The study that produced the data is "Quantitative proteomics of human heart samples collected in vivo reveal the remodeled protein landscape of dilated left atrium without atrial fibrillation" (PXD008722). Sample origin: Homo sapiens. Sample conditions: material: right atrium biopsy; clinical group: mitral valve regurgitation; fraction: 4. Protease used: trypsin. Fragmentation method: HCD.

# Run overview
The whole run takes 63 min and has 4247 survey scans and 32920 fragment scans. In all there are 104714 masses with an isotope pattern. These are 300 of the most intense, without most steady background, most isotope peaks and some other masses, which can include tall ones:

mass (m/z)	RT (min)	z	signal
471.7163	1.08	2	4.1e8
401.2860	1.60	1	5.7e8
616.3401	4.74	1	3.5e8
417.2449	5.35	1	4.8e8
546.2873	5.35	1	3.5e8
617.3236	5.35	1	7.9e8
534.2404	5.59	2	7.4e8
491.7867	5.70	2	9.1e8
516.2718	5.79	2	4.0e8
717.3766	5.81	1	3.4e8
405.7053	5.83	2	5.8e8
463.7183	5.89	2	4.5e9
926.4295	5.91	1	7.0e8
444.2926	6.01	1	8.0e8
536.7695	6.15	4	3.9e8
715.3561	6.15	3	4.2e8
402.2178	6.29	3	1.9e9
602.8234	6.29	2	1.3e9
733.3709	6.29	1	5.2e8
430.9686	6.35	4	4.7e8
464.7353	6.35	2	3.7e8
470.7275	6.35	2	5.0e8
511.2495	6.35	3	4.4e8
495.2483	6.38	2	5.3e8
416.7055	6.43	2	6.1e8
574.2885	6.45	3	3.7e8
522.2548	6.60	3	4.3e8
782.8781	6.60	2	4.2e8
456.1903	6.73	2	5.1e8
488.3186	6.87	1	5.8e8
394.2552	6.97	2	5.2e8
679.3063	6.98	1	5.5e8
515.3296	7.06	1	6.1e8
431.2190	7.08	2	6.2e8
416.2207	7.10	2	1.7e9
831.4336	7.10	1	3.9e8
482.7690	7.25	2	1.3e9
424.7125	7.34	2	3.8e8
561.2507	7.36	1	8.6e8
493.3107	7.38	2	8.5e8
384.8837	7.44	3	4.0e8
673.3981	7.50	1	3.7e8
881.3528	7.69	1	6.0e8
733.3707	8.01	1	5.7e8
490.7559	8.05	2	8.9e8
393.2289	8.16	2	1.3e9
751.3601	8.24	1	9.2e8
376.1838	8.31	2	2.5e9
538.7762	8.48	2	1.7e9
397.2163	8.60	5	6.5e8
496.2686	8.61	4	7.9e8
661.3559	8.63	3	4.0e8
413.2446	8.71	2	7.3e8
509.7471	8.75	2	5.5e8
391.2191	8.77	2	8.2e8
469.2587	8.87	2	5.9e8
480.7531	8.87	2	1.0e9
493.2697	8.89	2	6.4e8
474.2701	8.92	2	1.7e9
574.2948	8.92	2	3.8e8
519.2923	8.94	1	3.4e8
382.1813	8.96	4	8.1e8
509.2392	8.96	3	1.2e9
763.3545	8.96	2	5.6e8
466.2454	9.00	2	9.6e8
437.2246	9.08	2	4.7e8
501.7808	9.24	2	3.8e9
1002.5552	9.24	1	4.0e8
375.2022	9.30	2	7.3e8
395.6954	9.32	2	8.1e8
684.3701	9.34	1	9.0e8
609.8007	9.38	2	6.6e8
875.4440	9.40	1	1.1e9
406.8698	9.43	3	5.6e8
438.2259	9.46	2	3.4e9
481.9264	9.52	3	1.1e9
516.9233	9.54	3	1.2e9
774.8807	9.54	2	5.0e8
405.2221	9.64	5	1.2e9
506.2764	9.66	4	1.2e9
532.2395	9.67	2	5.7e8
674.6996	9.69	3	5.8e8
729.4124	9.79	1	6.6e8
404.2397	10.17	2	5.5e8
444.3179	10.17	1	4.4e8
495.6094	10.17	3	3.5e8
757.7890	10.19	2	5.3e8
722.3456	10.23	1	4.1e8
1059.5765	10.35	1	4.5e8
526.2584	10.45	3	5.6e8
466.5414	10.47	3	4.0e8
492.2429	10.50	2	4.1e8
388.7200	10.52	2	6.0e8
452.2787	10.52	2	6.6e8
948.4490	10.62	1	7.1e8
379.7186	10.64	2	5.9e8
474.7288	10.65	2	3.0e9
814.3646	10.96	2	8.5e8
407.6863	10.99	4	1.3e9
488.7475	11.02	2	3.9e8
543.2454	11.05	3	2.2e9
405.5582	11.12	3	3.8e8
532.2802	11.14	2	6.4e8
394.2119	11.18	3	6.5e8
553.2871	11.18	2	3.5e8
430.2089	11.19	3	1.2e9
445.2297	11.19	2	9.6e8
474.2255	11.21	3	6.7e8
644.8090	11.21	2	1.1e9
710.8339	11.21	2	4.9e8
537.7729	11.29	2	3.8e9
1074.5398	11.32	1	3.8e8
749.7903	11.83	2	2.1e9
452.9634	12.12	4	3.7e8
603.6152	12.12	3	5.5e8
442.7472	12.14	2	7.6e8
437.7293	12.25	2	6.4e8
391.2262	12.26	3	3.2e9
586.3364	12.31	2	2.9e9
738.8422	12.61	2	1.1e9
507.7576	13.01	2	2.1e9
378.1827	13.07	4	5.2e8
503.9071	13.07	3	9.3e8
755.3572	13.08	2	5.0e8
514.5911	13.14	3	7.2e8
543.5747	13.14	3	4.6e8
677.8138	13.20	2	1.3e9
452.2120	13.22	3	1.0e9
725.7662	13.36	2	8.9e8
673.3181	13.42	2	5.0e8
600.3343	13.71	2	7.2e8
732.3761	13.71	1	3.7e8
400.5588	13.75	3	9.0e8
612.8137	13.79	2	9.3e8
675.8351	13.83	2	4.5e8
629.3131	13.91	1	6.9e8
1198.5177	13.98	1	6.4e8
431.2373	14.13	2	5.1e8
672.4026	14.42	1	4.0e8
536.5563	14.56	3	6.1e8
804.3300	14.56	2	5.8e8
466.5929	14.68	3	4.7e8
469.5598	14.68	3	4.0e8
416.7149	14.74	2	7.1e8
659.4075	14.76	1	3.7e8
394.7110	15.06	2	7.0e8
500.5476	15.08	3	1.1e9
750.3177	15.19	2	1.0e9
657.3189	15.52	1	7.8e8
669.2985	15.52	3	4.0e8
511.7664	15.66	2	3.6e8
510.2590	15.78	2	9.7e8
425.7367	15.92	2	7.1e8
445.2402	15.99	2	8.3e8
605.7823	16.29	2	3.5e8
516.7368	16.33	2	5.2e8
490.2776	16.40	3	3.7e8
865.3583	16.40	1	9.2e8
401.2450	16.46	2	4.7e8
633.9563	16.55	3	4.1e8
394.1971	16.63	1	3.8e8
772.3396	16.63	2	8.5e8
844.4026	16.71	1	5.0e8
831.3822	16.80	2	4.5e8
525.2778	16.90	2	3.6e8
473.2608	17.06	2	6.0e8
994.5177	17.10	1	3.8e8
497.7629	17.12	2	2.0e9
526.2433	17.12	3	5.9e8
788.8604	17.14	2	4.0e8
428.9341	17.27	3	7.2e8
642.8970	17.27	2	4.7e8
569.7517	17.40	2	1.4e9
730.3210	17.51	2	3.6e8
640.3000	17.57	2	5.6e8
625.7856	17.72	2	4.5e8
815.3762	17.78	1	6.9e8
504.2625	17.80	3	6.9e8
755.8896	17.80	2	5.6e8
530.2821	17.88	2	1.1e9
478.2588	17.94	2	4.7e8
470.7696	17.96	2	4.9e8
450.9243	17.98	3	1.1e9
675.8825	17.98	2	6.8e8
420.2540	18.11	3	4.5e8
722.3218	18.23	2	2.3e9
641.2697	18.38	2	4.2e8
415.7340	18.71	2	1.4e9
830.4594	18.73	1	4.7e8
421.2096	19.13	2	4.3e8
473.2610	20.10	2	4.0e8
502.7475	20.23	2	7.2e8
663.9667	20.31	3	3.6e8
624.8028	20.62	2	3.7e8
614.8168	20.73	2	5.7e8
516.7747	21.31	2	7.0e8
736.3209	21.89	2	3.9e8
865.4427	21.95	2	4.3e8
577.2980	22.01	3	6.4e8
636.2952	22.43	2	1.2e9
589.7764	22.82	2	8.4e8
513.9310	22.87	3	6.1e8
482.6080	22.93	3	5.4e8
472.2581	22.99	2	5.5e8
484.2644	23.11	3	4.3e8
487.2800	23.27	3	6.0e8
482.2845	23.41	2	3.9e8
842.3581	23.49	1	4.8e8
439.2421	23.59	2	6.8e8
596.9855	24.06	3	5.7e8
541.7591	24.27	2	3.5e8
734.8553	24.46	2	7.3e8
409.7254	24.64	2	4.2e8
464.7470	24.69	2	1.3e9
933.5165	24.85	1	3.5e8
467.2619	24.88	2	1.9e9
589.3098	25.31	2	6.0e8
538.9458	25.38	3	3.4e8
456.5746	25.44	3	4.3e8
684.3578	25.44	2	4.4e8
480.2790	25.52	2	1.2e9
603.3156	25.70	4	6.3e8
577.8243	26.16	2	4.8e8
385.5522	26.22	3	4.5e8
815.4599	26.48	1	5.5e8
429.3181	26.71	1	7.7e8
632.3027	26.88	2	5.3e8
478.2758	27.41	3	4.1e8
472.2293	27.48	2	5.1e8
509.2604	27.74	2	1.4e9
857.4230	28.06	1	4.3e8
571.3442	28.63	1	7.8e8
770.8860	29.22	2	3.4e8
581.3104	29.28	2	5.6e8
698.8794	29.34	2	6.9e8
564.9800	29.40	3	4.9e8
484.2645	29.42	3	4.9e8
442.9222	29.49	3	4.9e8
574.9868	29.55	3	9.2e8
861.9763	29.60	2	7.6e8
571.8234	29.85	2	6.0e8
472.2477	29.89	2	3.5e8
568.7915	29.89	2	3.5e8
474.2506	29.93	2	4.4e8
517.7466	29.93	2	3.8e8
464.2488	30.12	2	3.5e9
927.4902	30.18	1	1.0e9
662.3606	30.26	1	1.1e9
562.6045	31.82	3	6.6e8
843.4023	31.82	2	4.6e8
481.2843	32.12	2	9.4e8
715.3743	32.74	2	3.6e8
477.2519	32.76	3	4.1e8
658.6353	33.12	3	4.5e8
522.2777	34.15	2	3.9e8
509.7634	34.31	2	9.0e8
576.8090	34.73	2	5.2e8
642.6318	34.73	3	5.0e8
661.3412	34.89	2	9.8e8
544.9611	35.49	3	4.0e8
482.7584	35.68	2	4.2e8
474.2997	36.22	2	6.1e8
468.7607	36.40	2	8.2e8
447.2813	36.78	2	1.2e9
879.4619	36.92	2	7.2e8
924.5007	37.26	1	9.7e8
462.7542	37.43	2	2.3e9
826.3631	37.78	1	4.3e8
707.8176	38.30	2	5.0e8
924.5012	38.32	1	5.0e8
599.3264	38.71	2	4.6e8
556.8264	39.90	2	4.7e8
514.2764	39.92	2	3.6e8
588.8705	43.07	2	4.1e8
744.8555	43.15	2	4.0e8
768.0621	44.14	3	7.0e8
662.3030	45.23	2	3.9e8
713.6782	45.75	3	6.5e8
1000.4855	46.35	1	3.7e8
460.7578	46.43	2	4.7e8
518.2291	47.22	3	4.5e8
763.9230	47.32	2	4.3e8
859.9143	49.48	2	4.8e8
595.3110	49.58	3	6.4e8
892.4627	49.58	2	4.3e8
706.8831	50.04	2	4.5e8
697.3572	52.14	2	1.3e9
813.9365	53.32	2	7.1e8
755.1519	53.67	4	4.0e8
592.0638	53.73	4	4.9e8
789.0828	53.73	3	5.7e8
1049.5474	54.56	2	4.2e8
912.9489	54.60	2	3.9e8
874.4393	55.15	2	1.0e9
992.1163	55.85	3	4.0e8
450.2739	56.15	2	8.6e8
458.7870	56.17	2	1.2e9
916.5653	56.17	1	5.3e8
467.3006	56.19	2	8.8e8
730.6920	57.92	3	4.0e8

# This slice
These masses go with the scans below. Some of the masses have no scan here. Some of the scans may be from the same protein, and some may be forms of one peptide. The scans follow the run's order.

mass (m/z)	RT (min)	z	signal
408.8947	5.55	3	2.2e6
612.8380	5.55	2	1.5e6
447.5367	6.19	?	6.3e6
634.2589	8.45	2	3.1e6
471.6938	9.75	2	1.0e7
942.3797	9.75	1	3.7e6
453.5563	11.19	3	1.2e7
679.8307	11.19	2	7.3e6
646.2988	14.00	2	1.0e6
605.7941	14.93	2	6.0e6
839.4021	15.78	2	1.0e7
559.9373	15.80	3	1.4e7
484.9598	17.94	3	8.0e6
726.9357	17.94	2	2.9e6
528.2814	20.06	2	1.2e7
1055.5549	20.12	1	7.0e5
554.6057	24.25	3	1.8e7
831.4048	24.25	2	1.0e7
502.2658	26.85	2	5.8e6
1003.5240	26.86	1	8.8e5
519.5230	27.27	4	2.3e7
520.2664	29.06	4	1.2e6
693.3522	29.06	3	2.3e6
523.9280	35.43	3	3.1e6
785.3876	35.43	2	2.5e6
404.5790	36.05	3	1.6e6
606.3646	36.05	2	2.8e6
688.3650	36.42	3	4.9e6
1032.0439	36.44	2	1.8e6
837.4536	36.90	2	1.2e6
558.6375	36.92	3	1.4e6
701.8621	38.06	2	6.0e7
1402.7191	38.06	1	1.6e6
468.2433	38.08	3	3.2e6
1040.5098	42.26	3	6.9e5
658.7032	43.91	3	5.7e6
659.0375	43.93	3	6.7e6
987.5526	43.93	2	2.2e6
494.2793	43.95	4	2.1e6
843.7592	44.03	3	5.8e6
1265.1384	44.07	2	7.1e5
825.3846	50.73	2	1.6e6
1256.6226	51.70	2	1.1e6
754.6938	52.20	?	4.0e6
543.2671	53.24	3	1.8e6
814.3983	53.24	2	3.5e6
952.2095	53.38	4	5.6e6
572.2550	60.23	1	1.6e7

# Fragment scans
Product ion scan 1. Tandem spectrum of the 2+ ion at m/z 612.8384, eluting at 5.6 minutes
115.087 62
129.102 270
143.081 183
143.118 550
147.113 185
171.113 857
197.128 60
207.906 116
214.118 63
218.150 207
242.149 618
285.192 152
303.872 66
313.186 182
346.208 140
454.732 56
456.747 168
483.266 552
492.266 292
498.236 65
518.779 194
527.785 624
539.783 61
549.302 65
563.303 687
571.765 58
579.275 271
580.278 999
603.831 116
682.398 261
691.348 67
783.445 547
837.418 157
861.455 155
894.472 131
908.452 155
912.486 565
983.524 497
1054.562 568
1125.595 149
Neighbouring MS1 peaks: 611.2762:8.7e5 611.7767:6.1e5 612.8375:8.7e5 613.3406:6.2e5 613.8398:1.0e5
Putative peptide: VAAAETAKHQAK - 99%
From: Dystrophin (DMD, P11532) (or a close relative)
Assignments:
mz,ion
171.113,b2+
563.303,y11++
527.785,y10++
242.149,b3+
1054.562,y10+
912.486,y8+
483.266,y4+
143.118,a2+
783.445,y7+
983.524,y9+
492.266,y9++
129.102,y1-H2O+
682.398,y6+
218.150,y2+
518.779,y10-H2O++
147.113,y1+
143.081,int AA
313.186,b4+
456.747,y8++
861.455,b9-H2O+
285.192,a4+
1125.595,y11+
346.208,y3+
894.472,y8-H2O+
603.831,p-H2O++
214.118,int AAA
115.087,int AA-CO
539.783,b11++

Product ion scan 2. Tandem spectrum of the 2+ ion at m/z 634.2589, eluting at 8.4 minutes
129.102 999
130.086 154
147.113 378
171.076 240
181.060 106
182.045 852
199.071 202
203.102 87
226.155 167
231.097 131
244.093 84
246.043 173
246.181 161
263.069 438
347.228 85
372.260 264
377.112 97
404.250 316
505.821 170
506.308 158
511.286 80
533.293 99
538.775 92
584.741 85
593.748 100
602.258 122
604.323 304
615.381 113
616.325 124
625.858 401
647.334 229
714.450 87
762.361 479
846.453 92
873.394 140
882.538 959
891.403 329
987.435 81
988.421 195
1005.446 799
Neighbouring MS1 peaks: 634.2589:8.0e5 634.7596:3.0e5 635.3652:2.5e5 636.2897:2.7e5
Putative peptide: DM(+15.99)NEDNEGTVK - 99%
From: Dystrophin (DMD, P11532)
Assignments:
mz,ion
129.102,y1-H2O+
1005.446,y9+
762.361,y7+
263.069,b2+
147.113,y1+
891.403,y8+
404.250,y4+
647.334,y6+
199.071,b2-CH4SO+
988.421,y9-NH3+
246.181,y2+
130.086,y1-NH3+
873.394,y8-H2O+
602.258,p-CH4SO++
533.293,y5+
377.112,b3+
347.228,y3+
987.435,y9-H2O+

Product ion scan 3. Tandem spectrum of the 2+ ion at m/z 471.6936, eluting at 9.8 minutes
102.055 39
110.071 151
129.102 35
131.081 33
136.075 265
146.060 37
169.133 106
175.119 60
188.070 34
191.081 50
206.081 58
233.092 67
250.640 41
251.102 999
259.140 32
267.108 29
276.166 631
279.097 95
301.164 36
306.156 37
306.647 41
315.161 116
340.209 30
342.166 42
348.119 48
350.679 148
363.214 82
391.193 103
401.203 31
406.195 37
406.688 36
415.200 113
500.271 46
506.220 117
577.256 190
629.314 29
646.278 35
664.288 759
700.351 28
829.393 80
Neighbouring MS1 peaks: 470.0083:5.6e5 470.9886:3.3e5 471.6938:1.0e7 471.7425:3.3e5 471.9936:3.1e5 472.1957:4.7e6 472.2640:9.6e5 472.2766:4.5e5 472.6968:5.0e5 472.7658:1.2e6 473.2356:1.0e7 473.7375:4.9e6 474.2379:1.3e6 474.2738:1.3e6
Putative peptide: DYSADDTR - 99%
From: Dystrophin (DMD, P11532)
Assignments:
mz,ion
251.102,a2+
664.288,y6+
276.166,y2+
136.075,Y immonium
577.256,y5+
506.220,y4+
391.193,y3+
279.097,b2+
175.119,y1+
348.119,b3-H2O+
646.278,y6-H2O+
259.140,y2-NH3+

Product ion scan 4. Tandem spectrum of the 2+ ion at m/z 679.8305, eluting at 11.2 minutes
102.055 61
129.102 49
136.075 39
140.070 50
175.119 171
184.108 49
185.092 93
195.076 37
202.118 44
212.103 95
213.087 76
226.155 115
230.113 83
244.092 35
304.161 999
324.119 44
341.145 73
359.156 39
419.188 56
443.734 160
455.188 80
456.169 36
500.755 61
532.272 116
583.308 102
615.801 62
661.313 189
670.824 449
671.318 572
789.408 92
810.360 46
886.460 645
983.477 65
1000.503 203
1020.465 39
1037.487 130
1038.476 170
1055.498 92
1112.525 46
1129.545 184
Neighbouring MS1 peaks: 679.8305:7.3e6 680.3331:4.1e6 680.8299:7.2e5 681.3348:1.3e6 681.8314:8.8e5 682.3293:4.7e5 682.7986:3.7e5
Putative peptide: QTENPKELDER - 99%
From: Dystrophin (DMD, P11532)
Assignments:
mz,ion
304.161,y2+
886.460,y7+
671.318,p-NH3++
670.824,p-H2O++
1000.503,y8+
661.313,y5+
1129.545,y9+
175.119,y1+
1038.476,b9-NH3+
443.734,y7++
1037.487,b9-H2O+
532.272,y4+
226.155,int PK
583.308,int PKELD
212.103,b2-H2O+
789.408,y6+
1055.498,b9+
230.113,b2+
455.188,b4-H2O+
213.087,b2-NH3+
341.145,b3-H2O+
983.477,y8-NH3+
615.801,y10++
102.055,E immonium
500.755,y8++
419.188,y3+
810.360,b7-NH3+
1112.525,y9-NH3+
202.118,a2+
359.156,b3+
456.169,b4-NH3+
244.092,int EN

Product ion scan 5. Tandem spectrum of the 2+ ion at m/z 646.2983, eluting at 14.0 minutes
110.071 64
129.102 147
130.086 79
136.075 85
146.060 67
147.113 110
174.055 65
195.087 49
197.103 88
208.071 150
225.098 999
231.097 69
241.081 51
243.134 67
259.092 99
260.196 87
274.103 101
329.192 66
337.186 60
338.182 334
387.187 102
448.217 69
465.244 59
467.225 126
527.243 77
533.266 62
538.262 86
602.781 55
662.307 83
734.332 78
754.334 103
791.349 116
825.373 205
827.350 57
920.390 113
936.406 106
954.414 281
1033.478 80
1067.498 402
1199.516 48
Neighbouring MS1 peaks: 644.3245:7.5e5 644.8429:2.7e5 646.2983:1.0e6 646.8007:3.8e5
Putative peptide: SHLEASSDQW(+3.99)K - 90%
From: Dystrophin (DMD, P11532)
Assignments:
mz,ion
225.098,b2+
1067.498,y9+
338.182,b3+
954.414,y8+
825.373,y7+
129.102,y1-H2O+
467.225,b4+
147.113,y1+
936.406,y8-H2O+
754.334,y6+
197.103,a2+
538.262,b5+
130.086,y1-NH3+
448.217,y3-NH3+
243.134,int LE
110.071,H immonium
337.186,y2+
465.244,y3+
827.350,b8+
602.781,y10++

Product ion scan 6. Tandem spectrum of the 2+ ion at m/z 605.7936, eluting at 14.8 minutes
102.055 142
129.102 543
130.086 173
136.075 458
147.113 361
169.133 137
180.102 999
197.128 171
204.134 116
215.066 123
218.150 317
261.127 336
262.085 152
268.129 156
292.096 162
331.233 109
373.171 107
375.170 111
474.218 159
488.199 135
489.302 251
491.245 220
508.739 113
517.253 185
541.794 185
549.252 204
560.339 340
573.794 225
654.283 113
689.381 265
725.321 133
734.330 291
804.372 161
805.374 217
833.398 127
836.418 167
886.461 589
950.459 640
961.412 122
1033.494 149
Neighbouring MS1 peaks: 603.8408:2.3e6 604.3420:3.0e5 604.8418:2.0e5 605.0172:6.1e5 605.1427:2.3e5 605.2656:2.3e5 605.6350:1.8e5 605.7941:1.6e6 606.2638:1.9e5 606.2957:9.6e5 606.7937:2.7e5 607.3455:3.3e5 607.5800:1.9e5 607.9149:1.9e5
Putative peptide: IM(+15.99)NM(+15.99)EAGTLAK - 99%
From: Medium-chain acyl-CoA ligase ACSF2, mitochondrial (ACSF2, Q96CM8)
Assignments:
mz,ion
950.459,y9+
886.461,y9-CH4SO+
129.102,y1-H2O+
147.113,y1+
560.339,y6+
261.127,b2+
218.150,y2+
689.381,y7+
489.302,y5+
573.794,p-CH4SO++
549.252,y10++
517.253,y10-CH4SO++
130.086,y1-NH3+
197.128,b2-CH4SO+
836.418,y8+
1033.494,y10-CH4SO+
102.055,E immonium
375.170,b3+
331.233,y3+

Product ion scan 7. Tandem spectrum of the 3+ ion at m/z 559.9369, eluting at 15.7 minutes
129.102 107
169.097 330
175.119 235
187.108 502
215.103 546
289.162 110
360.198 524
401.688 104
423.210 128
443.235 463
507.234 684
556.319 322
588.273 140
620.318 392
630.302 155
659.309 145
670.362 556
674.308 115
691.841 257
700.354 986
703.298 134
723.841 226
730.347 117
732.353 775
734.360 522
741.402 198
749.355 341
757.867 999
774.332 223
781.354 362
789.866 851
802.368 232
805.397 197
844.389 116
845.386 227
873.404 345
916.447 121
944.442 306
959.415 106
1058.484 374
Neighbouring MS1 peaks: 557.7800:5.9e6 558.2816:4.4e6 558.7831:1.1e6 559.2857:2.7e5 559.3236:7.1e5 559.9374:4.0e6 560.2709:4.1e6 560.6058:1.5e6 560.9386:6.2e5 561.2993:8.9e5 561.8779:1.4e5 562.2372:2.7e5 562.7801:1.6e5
Putative peptide: VDSTRDQAANLM(+15.99)ANR - 99%
From: Dystrophin (DMD, P11532)
Assignments:
mz,ion
757.867,y14-CH4SO++
700.354,y13-CH4SO++
789.866,y14++
732.353,y13++
507.234,y4+
670.362,y6-CH4SO+
215.103,b2+
360.198,y3+
734.360,y6+
187.108,a2+
443.235,y4-CH4SO+
620.318,y5+
1058.484,b10+
781.354,y14-NH3++
873.404,b8+
556.319,y5-CH4SO+
944.442,b9+
175.119,y1+
802.368,b7+
723.841,y13-NH3++
741.402,y7-CH4SO+
805.397,y7+
916.447,a9+
674.308,b6+
289.162,y2+
401.688,b7++

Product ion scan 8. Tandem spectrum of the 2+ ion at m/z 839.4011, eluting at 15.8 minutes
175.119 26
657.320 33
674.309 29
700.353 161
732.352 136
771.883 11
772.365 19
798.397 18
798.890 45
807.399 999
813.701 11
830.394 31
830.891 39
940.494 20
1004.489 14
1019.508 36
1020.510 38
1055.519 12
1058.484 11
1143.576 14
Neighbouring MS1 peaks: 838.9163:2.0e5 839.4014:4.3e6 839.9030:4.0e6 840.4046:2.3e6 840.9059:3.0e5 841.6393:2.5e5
Same neutral mass as scan 7, in a different charge state and at about the same time. Recurring here: scan 7's b6+, b10+, y1+ and y13++.
Putative peptide: VDSTRDQAANLM(+15.99)ANR - 90%
From: Dystrophin (DMD, P11532)
Assignments:
mz,ion
807.399,p-CH4SO++
700.353,y13-CH4SO++
732.352,y13++
830.891,p-NH3++
830.394,p-H2O++
674.309,b6+
175.119,y1+
940.494,y9-CH4SO+
1004.489,y9+
1055.519,y10-CH4SO+
1058.484,b10+

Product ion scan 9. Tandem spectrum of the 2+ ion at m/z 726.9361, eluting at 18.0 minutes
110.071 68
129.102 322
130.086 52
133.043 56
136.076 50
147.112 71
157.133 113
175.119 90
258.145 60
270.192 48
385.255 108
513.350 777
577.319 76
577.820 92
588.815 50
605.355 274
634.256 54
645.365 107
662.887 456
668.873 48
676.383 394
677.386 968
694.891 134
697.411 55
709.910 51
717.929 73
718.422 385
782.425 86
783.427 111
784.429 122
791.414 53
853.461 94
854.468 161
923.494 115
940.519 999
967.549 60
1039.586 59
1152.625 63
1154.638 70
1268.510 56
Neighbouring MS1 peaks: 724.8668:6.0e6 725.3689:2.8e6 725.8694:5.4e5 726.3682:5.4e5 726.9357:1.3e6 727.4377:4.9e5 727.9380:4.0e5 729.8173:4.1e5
Putative peptide: RLKAELNDIRPK - 90%
From: Dystrophin (DMD, P11532)
Assignments:
mz,ion
940.519,b8+
513.350,y4+
718.422,p-NH3++
129.102,y1-H2O+
605.355,b10++
923.494,b8-NH3+
645.365,b11-NH3++
717.929,p-H2O++
147.112,y1+
130.086,y1-NH3+
270.192,b2+

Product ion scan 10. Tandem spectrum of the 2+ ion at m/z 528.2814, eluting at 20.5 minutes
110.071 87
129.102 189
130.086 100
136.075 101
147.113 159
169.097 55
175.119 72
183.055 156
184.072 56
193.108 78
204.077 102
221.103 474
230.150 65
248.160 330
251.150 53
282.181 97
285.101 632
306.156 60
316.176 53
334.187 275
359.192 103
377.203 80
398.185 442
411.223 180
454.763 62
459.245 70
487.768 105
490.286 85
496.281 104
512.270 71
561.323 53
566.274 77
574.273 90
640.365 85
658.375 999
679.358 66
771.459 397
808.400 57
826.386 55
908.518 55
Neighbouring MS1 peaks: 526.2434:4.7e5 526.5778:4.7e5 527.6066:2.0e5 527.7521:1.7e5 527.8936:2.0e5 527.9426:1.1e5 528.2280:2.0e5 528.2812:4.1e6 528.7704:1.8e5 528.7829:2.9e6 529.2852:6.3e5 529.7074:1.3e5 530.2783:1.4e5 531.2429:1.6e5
Putative peptide: M(+15.99)HLPALETK - 99%
From: Dystrophin (DMD, P11532)
Assignments:
mz,ion
658.375,y6+
285.101,b2+
221.103,b2-CH4SO+
398.185,b3+
771.459,y7+
248.160,y2+
334.187,b3-CH4SO+
129.102,y1-H2O+
411.223,int PALE
147.113,y1+
496.281,p-CH4SO++
359.192,y3-H2O+
130.086,y1-NH3+
282.181,int LPA
110.071,H immonium
640.365,y6-H2O+
490.286,y4+
377.203,y3+
566.274,b5+
512.270,int PALET
679.358,b6+
230.150,y2-H2O+
454.763,y8++
808.400,b7+
169.097,int PA
908.518,y8+
561.323,y5+
251.150,int HL

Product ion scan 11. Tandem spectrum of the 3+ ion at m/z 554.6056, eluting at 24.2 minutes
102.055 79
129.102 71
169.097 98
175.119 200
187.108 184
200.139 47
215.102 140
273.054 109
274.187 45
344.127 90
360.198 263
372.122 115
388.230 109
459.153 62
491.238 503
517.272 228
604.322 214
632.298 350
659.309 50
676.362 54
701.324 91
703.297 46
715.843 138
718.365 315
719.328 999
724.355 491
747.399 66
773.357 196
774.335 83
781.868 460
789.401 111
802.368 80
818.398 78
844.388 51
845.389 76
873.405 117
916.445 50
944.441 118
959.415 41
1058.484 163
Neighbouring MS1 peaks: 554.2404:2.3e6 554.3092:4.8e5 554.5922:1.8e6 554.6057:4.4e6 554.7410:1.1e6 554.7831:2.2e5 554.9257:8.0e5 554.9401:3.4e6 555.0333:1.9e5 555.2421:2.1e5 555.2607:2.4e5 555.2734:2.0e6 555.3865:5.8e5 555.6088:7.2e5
Against scan 8, the neutral mass is about 15.99 Da lighter. Shared peaks include that scan's b10+ and y1+. Shifted by that mass, divided by the ion's charge: that scan's y13++ to 724.355.
Putative peptide: VDSTRDQAANLMANR - 99%
From: Dystrophin (DMD, P11532)
Assignments:
mz,ion
491.238,y4+
724.355,y13++
781.868,y14++
718.365,y6+
360.198,y3+
604.322,y5+
175.119,y1+
773.357,y14-NH3++
187.108,a2+
1058.484,b10+
215.102,b2+
715.843,y13-NH3++
944.441,b9+
873.405,b8+
789.401,y7+
802.368,b7+
916.445,a9+

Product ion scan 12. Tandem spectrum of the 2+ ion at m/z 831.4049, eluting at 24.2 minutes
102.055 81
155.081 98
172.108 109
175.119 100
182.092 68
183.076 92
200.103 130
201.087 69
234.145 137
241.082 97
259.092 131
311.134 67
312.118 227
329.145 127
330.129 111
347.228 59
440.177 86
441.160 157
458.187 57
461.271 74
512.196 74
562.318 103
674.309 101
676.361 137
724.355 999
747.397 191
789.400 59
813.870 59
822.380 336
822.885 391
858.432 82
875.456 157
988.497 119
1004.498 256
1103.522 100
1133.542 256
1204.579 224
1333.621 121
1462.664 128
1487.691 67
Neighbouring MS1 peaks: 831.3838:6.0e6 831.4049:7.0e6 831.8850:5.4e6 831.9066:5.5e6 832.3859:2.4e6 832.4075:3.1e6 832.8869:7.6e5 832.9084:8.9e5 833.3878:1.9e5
The same neutral mass as scan 11, in a different charge state and at about the same time. The peaks in common include that scan's y1+, y7+ and y13++.
Putative peptide: VDSTRDQAANLMANR - 90%
From: Dystrophin (DMD, P11532)
Assignments:
mz,ion
724.355,y13++
822.885,p-NH3++
988.497,y9+
674.309,b6+
1103.522,y10+
175.119,y1+
1487.691,b14+
789.400,y7+
Probably mixed in: QAEEAEEQANTNLSK, charge 2, m/z 831.38; its peaks: b2+ 200.103, y2+ 234.145, b3+ 329.145, y3+ 347.228, b4+ 458.187, y4+ 461.271, y5+ 562.318, y6+ 676.361, y7+ 747.397, y8+ 875.456, y9+ 1004.498, y10+ 1133.542, y11+ 1204.579, y12+ 1333.621, y13+ 1462.664

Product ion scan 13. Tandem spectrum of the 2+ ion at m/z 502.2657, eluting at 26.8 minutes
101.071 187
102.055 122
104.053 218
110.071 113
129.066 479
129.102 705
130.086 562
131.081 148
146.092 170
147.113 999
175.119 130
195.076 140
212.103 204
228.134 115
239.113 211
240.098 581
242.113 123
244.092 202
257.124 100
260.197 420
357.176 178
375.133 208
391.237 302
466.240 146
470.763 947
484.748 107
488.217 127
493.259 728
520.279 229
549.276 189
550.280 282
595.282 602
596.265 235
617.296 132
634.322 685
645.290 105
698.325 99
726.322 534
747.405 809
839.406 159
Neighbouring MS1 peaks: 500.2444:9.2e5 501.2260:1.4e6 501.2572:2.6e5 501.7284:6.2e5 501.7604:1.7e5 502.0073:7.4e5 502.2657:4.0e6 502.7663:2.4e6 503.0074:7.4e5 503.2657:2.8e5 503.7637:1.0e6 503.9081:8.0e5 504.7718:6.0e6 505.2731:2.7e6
Putative peptide: QQLNEMLK - 99%
From: Dystrophin (DMD, P11532)
Assignments:
mz,ion
147.113,y1+
747.405,y6+
493.259,p-H2O++
129.102,y1-H2O+
634.322,y5+
595.282,b5-H2O+
240.098,b2-NH3+
130.086,y1-NH3+
726.322,b6-H2O+
260.197,y2+
391.237,y3+
596.265,b5-NH3+
520.279,y4+
104.053,M immonium
239.113,b2-H2O+
375.133,int NEM
244.092,int NE
101.071,a1+
357.176,int LNE
839.406,b7-H2O+
466.240,b4-H2O+
617.296,y5-NH3+
488.217,int LNEM
102.055,E immonium
228.134,int LN
257.124,b2+

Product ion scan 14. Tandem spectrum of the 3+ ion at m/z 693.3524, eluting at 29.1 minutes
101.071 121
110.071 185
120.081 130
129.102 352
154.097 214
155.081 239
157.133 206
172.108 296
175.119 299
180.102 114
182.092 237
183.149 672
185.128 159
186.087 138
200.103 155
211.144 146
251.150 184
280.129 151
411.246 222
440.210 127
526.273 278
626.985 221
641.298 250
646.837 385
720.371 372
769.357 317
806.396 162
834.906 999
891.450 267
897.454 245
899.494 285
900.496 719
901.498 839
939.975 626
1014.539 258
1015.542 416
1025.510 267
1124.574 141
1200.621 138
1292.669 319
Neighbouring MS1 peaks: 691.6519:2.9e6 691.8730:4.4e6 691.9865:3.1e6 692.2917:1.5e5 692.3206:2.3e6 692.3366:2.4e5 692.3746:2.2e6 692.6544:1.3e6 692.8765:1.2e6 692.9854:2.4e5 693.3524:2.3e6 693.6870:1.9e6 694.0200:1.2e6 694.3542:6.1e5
Putative peptide: QAPIGGDFPAVQKQN(+0.98)DVHR - 98%
From: Dystrophin (DMD, P11532)
Assignments:
mz,ion
834.906,y15++
183.149,int PI-CO
939.975,y17++
646.837,y11++
720.371,y12++
1292.669,y11+
769.357,y6+
175.119,y1+
172.108,a2+
526.273,y4+
891.450,y16++
1025.510,y8+
641.298,y5+
897.454,y7+
182.092,b2-H2O+
411.246,y3+
626.985,y17+++
110.071,H immonium
806.396,y14++
200.103,b2+
280.129,b3-NH3+
211.144,int PI
1124.574,y9+
120.081,F immonium
440.210,int PIGGD
101.071,a1+

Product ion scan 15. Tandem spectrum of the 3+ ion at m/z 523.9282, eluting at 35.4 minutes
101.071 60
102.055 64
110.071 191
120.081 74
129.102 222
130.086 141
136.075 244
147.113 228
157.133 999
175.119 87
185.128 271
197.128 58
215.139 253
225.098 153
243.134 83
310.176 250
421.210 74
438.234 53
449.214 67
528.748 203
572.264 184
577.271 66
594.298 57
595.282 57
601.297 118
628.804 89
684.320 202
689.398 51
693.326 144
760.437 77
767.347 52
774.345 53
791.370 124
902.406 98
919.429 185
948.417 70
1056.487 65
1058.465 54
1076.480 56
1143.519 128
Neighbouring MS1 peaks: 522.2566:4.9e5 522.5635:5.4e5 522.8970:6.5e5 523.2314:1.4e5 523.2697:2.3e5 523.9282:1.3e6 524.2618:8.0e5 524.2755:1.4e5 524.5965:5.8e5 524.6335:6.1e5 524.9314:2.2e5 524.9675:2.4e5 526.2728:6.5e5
Putative peptide: ALEISHQW(+3.99)YQYK - 90%
From: Dystrophin (DMD, P11532)
Assignments:
mz,ion
157.133,a2+
185.128,b2+
215.139,int LE-CO
310.176,y2+
136.075,Y immonium
147.113,y1+
129.102,y1-H2O+
528.748,y7++
684.320,y10-H2O++
110.071,H immonium
919.429,y6+
572.264,y8++
225.098,int SH
693.326,y10++
130.086,y1-NH3+
1143.519,y8+
791.370,y5+
601.297,y4+
902.406,y6-NH3+
628.804,y9++
243.134,int LE
421.210,y3-NH3+
1056.487,y7+
102.055,E immonium
101.071,Q immonium
774.345,y5-NH3+
438.234,y3+

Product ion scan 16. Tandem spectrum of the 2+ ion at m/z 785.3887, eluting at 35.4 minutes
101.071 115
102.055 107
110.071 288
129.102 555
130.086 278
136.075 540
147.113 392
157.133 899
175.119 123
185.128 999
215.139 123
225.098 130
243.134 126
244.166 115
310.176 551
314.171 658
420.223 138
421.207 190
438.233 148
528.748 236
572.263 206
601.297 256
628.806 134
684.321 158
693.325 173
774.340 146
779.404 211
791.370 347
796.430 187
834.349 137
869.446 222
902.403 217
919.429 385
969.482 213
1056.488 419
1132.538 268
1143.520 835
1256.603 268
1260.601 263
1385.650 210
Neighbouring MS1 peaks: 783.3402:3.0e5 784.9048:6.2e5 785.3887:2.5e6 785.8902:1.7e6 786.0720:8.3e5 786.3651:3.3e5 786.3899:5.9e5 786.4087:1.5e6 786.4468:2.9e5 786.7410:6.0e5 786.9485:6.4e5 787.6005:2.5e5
The same neutral mass as scan 15, at another charge and at about the same time. The peaks in common include scan 15's y5+, y6+, y7+, y7++, y8+, y8++, y9++ and y10++.
Putative peptide: ALEISHQW(+3.99)YQYK - 90%
From: Dystrophin (DMD, P11532)
Assignments:
mz,ion
185.128,b2+
157.133,a2+
1143.520,y8+
314.171,b3+
129.102,y1-H2O+
310.176,y2+
136.075,Y immonium
1056.488,y7+
147.113,y1+
919.429,y6+
791.370,y5+
110.071,H immonium
130.086,y1-NH3+
1256.603,y9+
1132.538,b9+
1260.601,b10+
601.297,y4+
528.748,y7++
902.403,y6-NH3+
969.482,b8+
779.404,b7+
1385.650,y10+
572.263,y8++
421.207,y3-NH3+
693.325,y10++
684.321,y10-H2O++
438.233,y3+
774.340,y5-NH3+
420.223,y3-H2O+
628.806,y9++
225.098,int SH
243.134,int LE
215.139,int LE-CO
101.071,Q immonium
102.055,E immonium

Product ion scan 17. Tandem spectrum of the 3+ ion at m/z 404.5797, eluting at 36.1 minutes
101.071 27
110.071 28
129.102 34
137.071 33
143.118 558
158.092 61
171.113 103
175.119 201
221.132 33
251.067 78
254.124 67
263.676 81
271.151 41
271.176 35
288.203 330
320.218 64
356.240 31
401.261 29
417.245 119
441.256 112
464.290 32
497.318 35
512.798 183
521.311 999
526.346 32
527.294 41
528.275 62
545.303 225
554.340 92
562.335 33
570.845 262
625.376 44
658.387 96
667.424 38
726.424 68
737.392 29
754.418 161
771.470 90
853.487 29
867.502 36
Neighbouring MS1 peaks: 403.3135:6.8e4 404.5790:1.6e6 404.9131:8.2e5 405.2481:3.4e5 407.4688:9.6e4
Putative peptide: AVNRLLQELR - 99%
From: Dystrophin (DMD, P11532)
Assignments:
mz,ion
521.311,y8++
143.118,a2+
288.203,y2+
570.845,y9++
545.303,y4+
175.119,y1+
512.798,y8-NH3++
417.245,y3+
441.256,b4+
171.113,b2+
658.387,y5+
554.340,b5+
771.470,y6+
528.275,y4-NH3+
158.092,y1-NH3+
271.151,int NR
527.294,y4-H2O+
667.424,b6+
497.318,int NRLL
271.176,y2-NH3+
221.132,b4++
562.335,y9-NH3++
464.290,y7++
526.346,a5+
101.071,Q immonium

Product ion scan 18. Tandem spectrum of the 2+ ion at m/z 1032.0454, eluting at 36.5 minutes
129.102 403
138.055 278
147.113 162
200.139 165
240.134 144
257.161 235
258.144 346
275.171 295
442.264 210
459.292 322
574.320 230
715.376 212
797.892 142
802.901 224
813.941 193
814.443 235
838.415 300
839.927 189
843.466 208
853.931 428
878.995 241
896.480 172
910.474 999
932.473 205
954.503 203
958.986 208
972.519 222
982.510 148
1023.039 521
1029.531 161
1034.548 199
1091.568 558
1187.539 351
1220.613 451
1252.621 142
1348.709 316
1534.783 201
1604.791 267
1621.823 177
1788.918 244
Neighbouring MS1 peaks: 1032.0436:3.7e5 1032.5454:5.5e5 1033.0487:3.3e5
Putative peptide: AKLESWKEGPYTVDAIQK - 99%
From: Dystrophin (DMD, P11532)
Assignments:
mz,ion
1091.568,y10+
1023.039,p-H2O++
1220.613,y11+
129.102,y1-H2O+
258.144,y2-NH3+
459.292,y4+
1348.709,y12+
838.415,b15++
275.171,y2+
1604.791,b14+
1788.918,b16+
257.161,y2-H2O+
574.320,y5+
802.901,b14++
972.519,b8+
715.376,b6+
442.264,b4+
843.466,b7+
958.986,b17++
932.473,y16++
954.503,b8-H2O+
1534.783,y13+
1034.548,y9+
1621.823,y14+
200.139,b2+
147.113,y1+
1029.531,b9+

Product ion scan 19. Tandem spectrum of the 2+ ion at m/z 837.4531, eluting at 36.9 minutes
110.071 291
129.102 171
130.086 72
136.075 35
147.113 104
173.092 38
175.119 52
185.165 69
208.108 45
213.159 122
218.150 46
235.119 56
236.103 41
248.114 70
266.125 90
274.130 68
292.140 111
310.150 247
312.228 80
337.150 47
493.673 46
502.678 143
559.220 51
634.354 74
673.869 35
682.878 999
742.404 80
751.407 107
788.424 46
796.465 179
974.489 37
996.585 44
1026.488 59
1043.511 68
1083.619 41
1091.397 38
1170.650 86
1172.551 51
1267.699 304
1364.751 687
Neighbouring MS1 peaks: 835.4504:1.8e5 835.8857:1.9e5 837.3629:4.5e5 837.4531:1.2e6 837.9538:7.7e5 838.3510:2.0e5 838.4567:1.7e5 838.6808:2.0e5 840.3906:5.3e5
Putative peptide: ATHPPSSSLPNPLLSR - 99%
From: Voltage-dependent L-type calcium channel subunit beta-2 (CACNB2, Q08289)
Assignments:
mz,ion
682.878,y13++
1364.751,y13+
1267.699,y12+
110.071,H immonium
310.150,b3+
796.465,y7+
292.140,b3-H2O+
751.407,y14++
1170.650,y11+
742.404,y14-H2O++
634.354,y12++
235.119,int HP
175.119,y1+
996.585,y9+
1083.619,y10+
173.092,b2+
673.869,y13-H2O++

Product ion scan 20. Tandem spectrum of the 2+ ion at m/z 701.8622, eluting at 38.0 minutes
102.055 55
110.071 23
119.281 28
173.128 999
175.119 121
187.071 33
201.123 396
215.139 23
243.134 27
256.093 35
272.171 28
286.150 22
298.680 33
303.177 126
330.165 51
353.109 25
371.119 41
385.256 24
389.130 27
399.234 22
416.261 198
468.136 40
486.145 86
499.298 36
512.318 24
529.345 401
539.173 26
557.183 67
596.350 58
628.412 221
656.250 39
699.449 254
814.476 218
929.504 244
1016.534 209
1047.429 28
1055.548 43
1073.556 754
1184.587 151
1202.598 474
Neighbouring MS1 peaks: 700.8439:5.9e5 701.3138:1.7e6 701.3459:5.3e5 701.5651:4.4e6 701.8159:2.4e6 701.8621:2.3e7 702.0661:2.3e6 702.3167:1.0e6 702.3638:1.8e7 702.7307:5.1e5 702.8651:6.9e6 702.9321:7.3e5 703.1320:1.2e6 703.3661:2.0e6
Putative peptide: SLEGSDDAVLLQR - 99%
From: Dystrophin (DMD, P11532)
Assignments:
mz,ion
173.128,a2+
1073.556,y10+
1202.598,y11+
529.345,y4+
201.123,b2+
699.449,y6+
929.504,y8+
628.412,y5+
814.476,y7+
1016.534,y9+
416.261,y3+
1184.587,y11-H2O+
303.177,y2+
175.119,y1+
102.055,E immonium
330.165,b3+
1055.548,y10-H2O+
187.071,int EG
389.130,int EGSD
243.134,int LE
512.318,y4-NH3+
215.139,int LE-CO
286.150,y2-NH3+
399.234,y3-NH3+

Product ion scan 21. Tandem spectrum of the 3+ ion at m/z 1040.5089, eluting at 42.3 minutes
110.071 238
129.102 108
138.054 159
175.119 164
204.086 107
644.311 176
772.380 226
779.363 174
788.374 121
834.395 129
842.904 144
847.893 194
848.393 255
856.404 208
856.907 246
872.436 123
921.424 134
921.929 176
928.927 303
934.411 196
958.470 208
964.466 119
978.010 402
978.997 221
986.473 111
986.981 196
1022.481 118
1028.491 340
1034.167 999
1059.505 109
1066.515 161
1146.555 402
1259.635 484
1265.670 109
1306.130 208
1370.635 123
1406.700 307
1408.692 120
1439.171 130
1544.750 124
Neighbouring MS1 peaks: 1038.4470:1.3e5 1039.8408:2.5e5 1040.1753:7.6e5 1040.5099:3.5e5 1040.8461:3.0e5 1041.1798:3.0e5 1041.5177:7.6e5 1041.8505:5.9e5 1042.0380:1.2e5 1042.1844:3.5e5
Putative peptide: QLHEAHRDFGPASQHFLSTSVQGPWER as its M+2 isotope - 60%; else QLHEAHRDFGPASQ(+0.98)HFLSTSVQGPWER as its M+1 isotope - 25%
From: Dystrophin (DMD, P11532)
Assignments, taking the likeliest candidate:
mz,ion
1034.167,p-NH3+++
1259.635,y11+
1146.555,y10+
1406.700,y12+
848.393,b15-NH3++ M+1
856.907,b15++ M+1
110.071,H immonium
772.380,y6+
958.470,y8+
1306.130,b24-NH3++
856.404,b15++
986.981,b17++ M+1
847.893,b15-NH3++
921.929,b16-NH3++ M+1
644.311,y5+
779.363,b14-NH3++
175.119,y1+
921.424,b16-NH3++
872.436,b7+
986.473,b17++
1059.505,y9+

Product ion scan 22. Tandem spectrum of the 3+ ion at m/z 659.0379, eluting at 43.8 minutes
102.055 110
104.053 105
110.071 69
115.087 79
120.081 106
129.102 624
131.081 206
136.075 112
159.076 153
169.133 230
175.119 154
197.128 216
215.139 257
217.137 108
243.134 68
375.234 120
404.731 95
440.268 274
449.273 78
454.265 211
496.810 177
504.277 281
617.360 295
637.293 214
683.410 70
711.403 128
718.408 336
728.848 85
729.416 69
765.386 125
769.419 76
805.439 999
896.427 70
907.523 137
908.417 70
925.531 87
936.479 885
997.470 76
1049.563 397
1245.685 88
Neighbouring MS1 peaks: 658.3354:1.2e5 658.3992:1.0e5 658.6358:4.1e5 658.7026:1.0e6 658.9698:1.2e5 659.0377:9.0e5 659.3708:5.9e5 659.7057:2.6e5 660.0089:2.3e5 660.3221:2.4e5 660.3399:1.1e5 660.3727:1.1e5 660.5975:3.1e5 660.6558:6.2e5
Putative peptide: ELKTKEPVIMSTLETVR as its M+1 isotope - 99%
From: Dystrophin (DMD, P11532)
Assignments:
mz,ion
805.439,y7+
936.479,y8+
1049.563,y9+
718.408,y6+
617.360,y5+
504.277,y4+
215.139,a2+
169.133,int PV-CO
197.128,int PV
454.265,b4-H2O+
175.119,y1+
907.523,b8-H2O+
711.403,b6-H2O+
375.234,y3+
102.055,a1+
104.053,M immonium
404.731,b7-H2O++
1245.685,y11+
925.531,b8+
729.416,b6+
243.134,b2+

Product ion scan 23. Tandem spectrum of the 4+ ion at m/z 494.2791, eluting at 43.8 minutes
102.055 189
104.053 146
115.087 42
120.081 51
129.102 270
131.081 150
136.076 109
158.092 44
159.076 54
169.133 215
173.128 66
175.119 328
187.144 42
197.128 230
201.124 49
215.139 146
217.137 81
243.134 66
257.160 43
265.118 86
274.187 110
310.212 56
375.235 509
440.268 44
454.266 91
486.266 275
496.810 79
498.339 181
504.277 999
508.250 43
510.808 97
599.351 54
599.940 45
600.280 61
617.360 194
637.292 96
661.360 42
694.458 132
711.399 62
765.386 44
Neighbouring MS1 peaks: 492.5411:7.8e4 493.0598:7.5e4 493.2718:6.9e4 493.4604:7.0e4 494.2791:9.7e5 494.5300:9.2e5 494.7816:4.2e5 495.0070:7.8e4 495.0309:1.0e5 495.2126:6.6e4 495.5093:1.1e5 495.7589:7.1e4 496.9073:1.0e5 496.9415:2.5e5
Putative peptide: ELKTKEPVIMSTLETVR - 90%
From: Dystrophin (DMD, P11532)
Assignments:
mz,ion
504.277,y4+
375.235,y3+
175.119,y1+
486.266,y4-H2O+
197.128,int PV
169.133,int PV-CO
617.360,y5+
102.055,a1+
215.139,a2+
104.053,M immonium
274.187,y2+
510.808,b9-H2O++
454.266,b4-H2O+
173.128,int TV-CO
243.134,b2+
711.399,b6-H2O+
310.212,int PVI
599.351,y5-H2O+
201.124,int TV
158.092,y1-NH3+
257.160,y2-NH3+

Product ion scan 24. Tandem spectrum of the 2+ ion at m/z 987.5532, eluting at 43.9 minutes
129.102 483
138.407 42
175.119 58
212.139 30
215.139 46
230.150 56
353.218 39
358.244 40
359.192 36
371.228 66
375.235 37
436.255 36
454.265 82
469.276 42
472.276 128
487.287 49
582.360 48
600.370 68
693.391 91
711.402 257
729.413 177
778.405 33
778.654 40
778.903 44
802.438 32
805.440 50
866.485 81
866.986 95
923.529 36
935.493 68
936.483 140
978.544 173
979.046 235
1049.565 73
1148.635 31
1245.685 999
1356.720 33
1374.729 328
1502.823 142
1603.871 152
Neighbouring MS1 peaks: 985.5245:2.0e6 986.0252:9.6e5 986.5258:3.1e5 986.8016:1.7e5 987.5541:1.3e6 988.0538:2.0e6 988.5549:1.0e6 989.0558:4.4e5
Putative peptide: ELKTKEPVIMSTLETVR - 99%
From: Dystrophin (DMD, P11532)
Assignments:
mz,ion
1245.685,y11+
1374.729,y12+
711.402,b6-H2O+
979.046,p-H2O++ M+1
729.413,b6+
978.544,p-H2O++
1603.871,y14+
1502.823,y13+
936.483,y8+
472.276,b4+
866.986,y15++ M+1
454.265,b4-H2O+
866.485,y15++
1049.565,y9+
600.370,b5+
371.228,b3+
175.119,y1+
230.150,int KT
805.440,y7+
487.287,int KTKE
582.360,b5-H2O+
215.139,a2+
358.244,int KTK
353.218,b3-H2O+
375.235,y3+
359.192,int TKE
1356.720,y12-H2O+
802.438,y14++
1148.635,y10+
212.139,int KT-H2O

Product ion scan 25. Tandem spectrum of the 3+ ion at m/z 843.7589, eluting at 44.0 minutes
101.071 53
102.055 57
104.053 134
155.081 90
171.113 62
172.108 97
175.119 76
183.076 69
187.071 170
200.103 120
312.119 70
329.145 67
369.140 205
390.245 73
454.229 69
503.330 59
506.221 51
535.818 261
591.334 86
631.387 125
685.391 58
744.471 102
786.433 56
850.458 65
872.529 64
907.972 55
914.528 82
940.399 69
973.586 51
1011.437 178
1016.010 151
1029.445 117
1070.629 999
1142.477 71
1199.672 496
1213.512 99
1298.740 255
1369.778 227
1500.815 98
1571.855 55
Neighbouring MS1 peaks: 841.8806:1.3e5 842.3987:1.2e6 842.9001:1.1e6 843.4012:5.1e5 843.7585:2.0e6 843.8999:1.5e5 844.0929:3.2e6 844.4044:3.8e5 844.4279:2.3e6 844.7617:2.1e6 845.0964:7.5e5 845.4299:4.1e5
Putative peptide: QAEGLSEDGAAMAVEPTQIQLSKR - 99%
From: Dystrophin (DMD, P11532)
Assignments:
mz,ion
1070.629,y9+
1199.672,y10+
535.818,y9++
1298.740,y11+
1369.778,y12+
369.140,b4-NH3+
1011.437,b11-H2O+
187.071,int EG
1016.010,y19++
104.053,M immonium
631.387,y5+
200.103,b2+
1029.445,b11+
744.471,y6+
1213.512,b13-H2O+
1500.815,y13+
172.108,a2+
591.334,y10-H2O++
175.119,y1+
390.245,y3+
1142.477,b12-H2O+
312.119,b3-NH3+
183.076,b2-NH3+
940.399,b10-H2O+
329.145,b3+
850.458,y16++
872.529,y7+
171.113,int GL
503.330,y4+
685.391,y12++
102.055,E immonium
786.433,y14++
1571.855,y14+
907.972,y17++
101.071,a1+
973.586,y8+

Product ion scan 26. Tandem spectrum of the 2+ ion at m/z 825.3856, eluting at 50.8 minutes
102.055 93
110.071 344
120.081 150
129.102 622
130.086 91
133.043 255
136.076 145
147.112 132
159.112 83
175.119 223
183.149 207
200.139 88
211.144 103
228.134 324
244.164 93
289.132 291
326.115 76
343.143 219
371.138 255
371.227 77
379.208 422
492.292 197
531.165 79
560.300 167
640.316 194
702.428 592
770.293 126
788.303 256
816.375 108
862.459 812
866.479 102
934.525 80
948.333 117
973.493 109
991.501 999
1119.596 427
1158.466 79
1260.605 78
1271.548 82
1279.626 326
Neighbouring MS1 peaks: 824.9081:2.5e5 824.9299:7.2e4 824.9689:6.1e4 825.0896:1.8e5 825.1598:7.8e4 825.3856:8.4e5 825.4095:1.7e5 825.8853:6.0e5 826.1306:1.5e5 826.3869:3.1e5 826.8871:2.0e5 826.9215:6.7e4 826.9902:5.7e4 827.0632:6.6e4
Putative peptide: C(+57.02)N(-17.03)IC(+57.02)KEC(+57.02)PIIGFR - 75%
From: Dystrophin (DMD, P11532), if the peptide is right
Assignments:
mz,ion
991.501,y8+
862.459,y7+
702.428,y6+
1119.596,y9+
379.208,y3+
1279.626,y10+
289.132,int C(+57.02)K
788.303,b6+
133.043,a1+
371.138,b3+
175.119,y1+
343.143,a3+
183.149,int PI-CO
492.292,y4+
640.316,y10++
560.300,y9++
120.081,F immonium
770.293,b6-H2O+
948.333,b7+
973.493,y8-H2O+
816.375,p-H2O++
211.144,int PI
102.055,E immonium
1271.548,b10+
531.165,b4+
1158.466,b9+

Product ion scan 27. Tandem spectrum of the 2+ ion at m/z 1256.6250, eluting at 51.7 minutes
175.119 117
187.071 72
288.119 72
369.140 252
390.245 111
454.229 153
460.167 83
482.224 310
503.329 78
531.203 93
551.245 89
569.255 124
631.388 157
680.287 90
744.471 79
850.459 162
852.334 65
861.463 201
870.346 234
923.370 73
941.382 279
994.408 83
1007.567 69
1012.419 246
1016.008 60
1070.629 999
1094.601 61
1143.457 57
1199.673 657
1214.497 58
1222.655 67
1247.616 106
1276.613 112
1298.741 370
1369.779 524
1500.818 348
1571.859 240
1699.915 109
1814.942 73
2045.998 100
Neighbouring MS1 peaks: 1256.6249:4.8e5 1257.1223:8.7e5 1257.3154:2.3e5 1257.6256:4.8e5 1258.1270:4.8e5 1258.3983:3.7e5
Compared with scan 25, the neutral mass is about 17.02 Da lighter. Shared peaks include that scan's y9+, y10+, y11+, y12+, y13+, y14+, y16++ and y19++. Shifted by that mass: that scan's b11+ to 1012.419.
Putative peptide: (-17.03)-QAEGLSEDGAAMAVEPTQIQLSKR - 99%
From: Dystrophin (DMD, P11532)
Assignments:
mz,ion
1070.629,y9+
1199.673,y10+
1369.779,y12+
1298.741,y11+
1500.818,y13+
482.224,b5+
941.382,b10+
369.140,b4+
1012.419,b11+
1571.859,y14+
870.346,b9+
850.459,y16++
631.388,y5+
454.229,a5+
569.255,b6+
175.119,y1+
390.245,y3+
1699.915,y16+
1247.616,p-H2O++
680.287,b7-H2O+
551.245,b6-H2O+
994.408,b11-H2O+
744.471,y6+
503.329,y4+
923.370,b10-H2O+
1814.942,y17+
187.071,int EG
852.334,b9-H2O+
1016.008,y19++
1214.497,b13+
1143.457,b12+

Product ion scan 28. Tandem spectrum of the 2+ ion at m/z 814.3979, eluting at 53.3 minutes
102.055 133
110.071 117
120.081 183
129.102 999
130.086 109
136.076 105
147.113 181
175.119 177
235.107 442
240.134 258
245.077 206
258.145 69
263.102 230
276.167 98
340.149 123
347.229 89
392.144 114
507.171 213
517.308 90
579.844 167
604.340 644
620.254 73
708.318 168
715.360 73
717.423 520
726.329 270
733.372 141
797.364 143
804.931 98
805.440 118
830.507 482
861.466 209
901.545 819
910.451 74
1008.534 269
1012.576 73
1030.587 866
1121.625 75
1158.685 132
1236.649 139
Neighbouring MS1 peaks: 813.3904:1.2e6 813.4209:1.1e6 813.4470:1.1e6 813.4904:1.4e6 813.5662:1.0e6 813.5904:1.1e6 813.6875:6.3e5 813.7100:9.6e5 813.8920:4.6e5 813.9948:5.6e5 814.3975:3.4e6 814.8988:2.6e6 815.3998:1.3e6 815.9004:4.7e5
Putative peptide: DFEDLFKQEESLK - 99%
From: Dystrophin (DMD, P11532)
Assignments:
mz,ion
129.102,y1-H2O+
235.107,a2+
1008.534,y8+
263.102,b2+
507.171,b4+
861.466,y7+
120.081,F immonium
147.113,y1+
733.372,y6+
1236.649,y10+
102.055,E immonium
392.144,b3+
130.086,y1-NH3+
517.308,int LFKQ
347.229,y3+
1121.625,y9+
715.360,y6-H2O+
620.254,b5+

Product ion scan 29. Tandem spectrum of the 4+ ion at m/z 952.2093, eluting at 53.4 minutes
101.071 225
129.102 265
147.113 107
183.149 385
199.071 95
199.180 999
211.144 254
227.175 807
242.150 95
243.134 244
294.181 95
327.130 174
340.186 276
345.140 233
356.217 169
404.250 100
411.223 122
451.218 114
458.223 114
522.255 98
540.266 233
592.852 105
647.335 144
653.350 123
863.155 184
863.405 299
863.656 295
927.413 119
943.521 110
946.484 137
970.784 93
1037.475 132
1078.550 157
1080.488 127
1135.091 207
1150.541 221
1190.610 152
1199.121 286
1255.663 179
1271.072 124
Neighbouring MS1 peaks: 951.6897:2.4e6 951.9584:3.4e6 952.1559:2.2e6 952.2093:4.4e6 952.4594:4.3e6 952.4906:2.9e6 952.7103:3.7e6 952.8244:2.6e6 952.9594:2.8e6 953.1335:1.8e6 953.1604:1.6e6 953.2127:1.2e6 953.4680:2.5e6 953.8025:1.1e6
Putative peptide: LLEPLEAEIQQGVNLKEEDFNKDM(+15.99)NEDNEGTVK as its M+1 isotope - 90%
From: Dystrophin (DMD, P11532)
Assignments:
mz,ion
199.180,a2+
227.175,b2+
863.405,y30++++ M+1
863.656,y30++++ M+2
340.186,int LEP
129.102,y1-H2O+
540.266,int PLEAE
101.071,Q immonium
1150.541,y30+++
863.155,y30++++
356.217,b3+
647.335,y6+
1037.475,y27+++
1080.488,y28+++
1271.072,y22++
653.350,int PLEAEI
411.223,int PLEA
147.113,y1+
404.250,y4+
970.784,y25+++

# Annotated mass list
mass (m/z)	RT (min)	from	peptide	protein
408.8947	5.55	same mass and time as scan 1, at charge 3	VAAAETAKHQAK	DMD (or a close relative)
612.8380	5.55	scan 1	VAAAETAKHQAK	DMD (or a close relative)
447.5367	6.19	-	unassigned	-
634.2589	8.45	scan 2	DM(+15.99)NEDNEGTVK	DMD
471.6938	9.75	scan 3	DYSADDTR	DMD
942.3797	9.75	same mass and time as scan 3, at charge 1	DYSADDTR	DMD
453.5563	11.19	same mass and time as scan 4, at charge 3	QTENPKELDER	DMD
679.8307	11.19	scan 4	QTENPKELDER	DMD
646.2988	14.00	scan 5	SHLEASSDQW(+3.99)K	DMD
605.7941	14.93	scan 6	IM(+15.99)NM(+15.99)EAGTLAK	ACSF2
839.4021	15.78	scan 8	VDSTRDQAANLM(+15.99)ANR	DMD
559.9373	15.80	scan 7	VDSTRDQAANLM(+15.99)ANR	DMD
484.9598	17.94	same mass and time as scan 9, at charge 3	RLKAELNDIRPK	DMD
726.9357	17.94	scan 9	RLKAELNDIRPK	DMD
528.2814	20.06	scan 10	M(+15.99)HLPALETK	DMD
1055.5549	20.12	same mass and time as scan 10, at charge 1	M(+15.99)HLPALETK	DMD
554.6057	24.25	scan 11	VDSTRDQAANLMANR	DMD
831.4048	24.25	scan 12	VDSTRDQAANLMANR	DMD
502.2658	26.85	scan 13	QQLNEMLK	DMD
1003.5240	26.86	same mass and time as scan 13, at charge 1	QQLNEMLK	DMD
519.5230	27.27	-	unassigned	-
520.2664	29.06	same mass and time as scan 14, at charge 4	QAPIGGDFPAVQKQN(+0.98)DVHR	DMD
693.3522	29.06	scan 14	QAPIGGDFPAVQKQN(+0.98)DVHR	DMD
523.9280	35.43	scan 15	ALEISHQW(+3.99)YQYK	DMD
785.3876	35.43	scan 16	ALEISHQW(+3.99)YQYK	DMD
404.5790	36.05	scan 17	AVNRLLQELR	DMD
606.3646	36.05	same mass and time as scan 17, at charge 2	AVNRLLQELR	DMD
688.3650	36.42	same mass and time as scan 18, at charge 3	AKLESWKEGPYTVDAIQK	DMD
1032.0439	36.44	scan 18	AKLESWKEGPYTVDAIQK	DMD
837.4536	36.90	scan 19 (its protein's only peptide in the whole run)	ATHPPSSSLPNPLLSR	CACNB2 (rests on one peptide)
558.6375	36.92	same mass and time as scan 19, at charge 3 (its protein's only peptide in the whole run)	ATHPPSSSLPNPLLSR	CACNB2 (rests on one peptide)
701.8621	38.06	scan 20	SLEGSDDAVLLQR	DMD
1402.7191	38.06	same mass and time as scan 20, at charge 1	SLEGSDDAVLLQR	DMD
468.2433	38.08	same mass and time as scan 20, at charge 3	SLEGSDDAVLLQR	DMD
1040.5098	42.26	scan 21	QLHEAHRDFGPASQHFLSTSVQGPWER as its M+2 isotope (uncertain)	DMD
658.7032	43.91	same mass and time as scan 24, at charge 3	ELKTKEPVIMSTLETVR	DMD
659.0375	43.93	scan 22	ELKTKEPVIMSTLETVR as its M+1 isotope	DMD
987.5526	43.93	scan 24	ELKTKEPVIMSTLETVR	DMD
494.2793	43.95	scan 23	ELKTKEPVIMSTLETVR	DMD
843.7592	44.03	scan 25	QAEGLSEDGAAMAVEPTQIQLSKR	DMD
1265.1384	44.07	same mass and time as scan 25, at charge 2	QAEGLSEDGAAMAVEPTQIQLSKR	DMD
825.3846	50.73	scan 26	C(+57.02)N(-17.03)IC(+57.02)KEC(+57.02)PIIGFR (uncertain)	DMD, if the peptide is right
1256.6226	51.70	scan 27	(-17.03)-QAEGLSEDGAAMAVEPTQIQLSKR	DMD
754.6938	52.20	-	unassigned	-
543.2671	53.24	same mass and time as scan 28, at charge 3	DFEDLFKQEESLK	DMD
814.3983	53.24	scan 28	DFEDLFKQEESLK	DMD
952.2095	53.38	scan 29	LLEPLEAEIQQGVNLKEEDFNKDM(+15.99)NEDNEGTVK as its M+1 isotope	DMD
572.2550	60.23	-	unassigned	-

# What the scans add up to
- Scans 1, 2, 3, 4, 5, 7, 8, 9, 10, 11, 12, 13, 14, 15, 16, 17, 18, 20, 21, 22, 23, 24, 25, 27, 28 and 29: 19 peptides of Dystrophin (DMD, P11532). These scans cover residues 1483-1491, 1534-1544, 1719-1745, 1793-1825, 1872-1883, 1932-1955, 2027-2039, 2412-2421, 2573-2580, 2601-2618, 2650-2657, 2765-2777, 2798-2808, 2831-2849, 2854-2870, 3037-3063 and 3301-3312 of its 3685 residues. 1 of the peptides could also come from a close relative. Scan 26 may belong here too.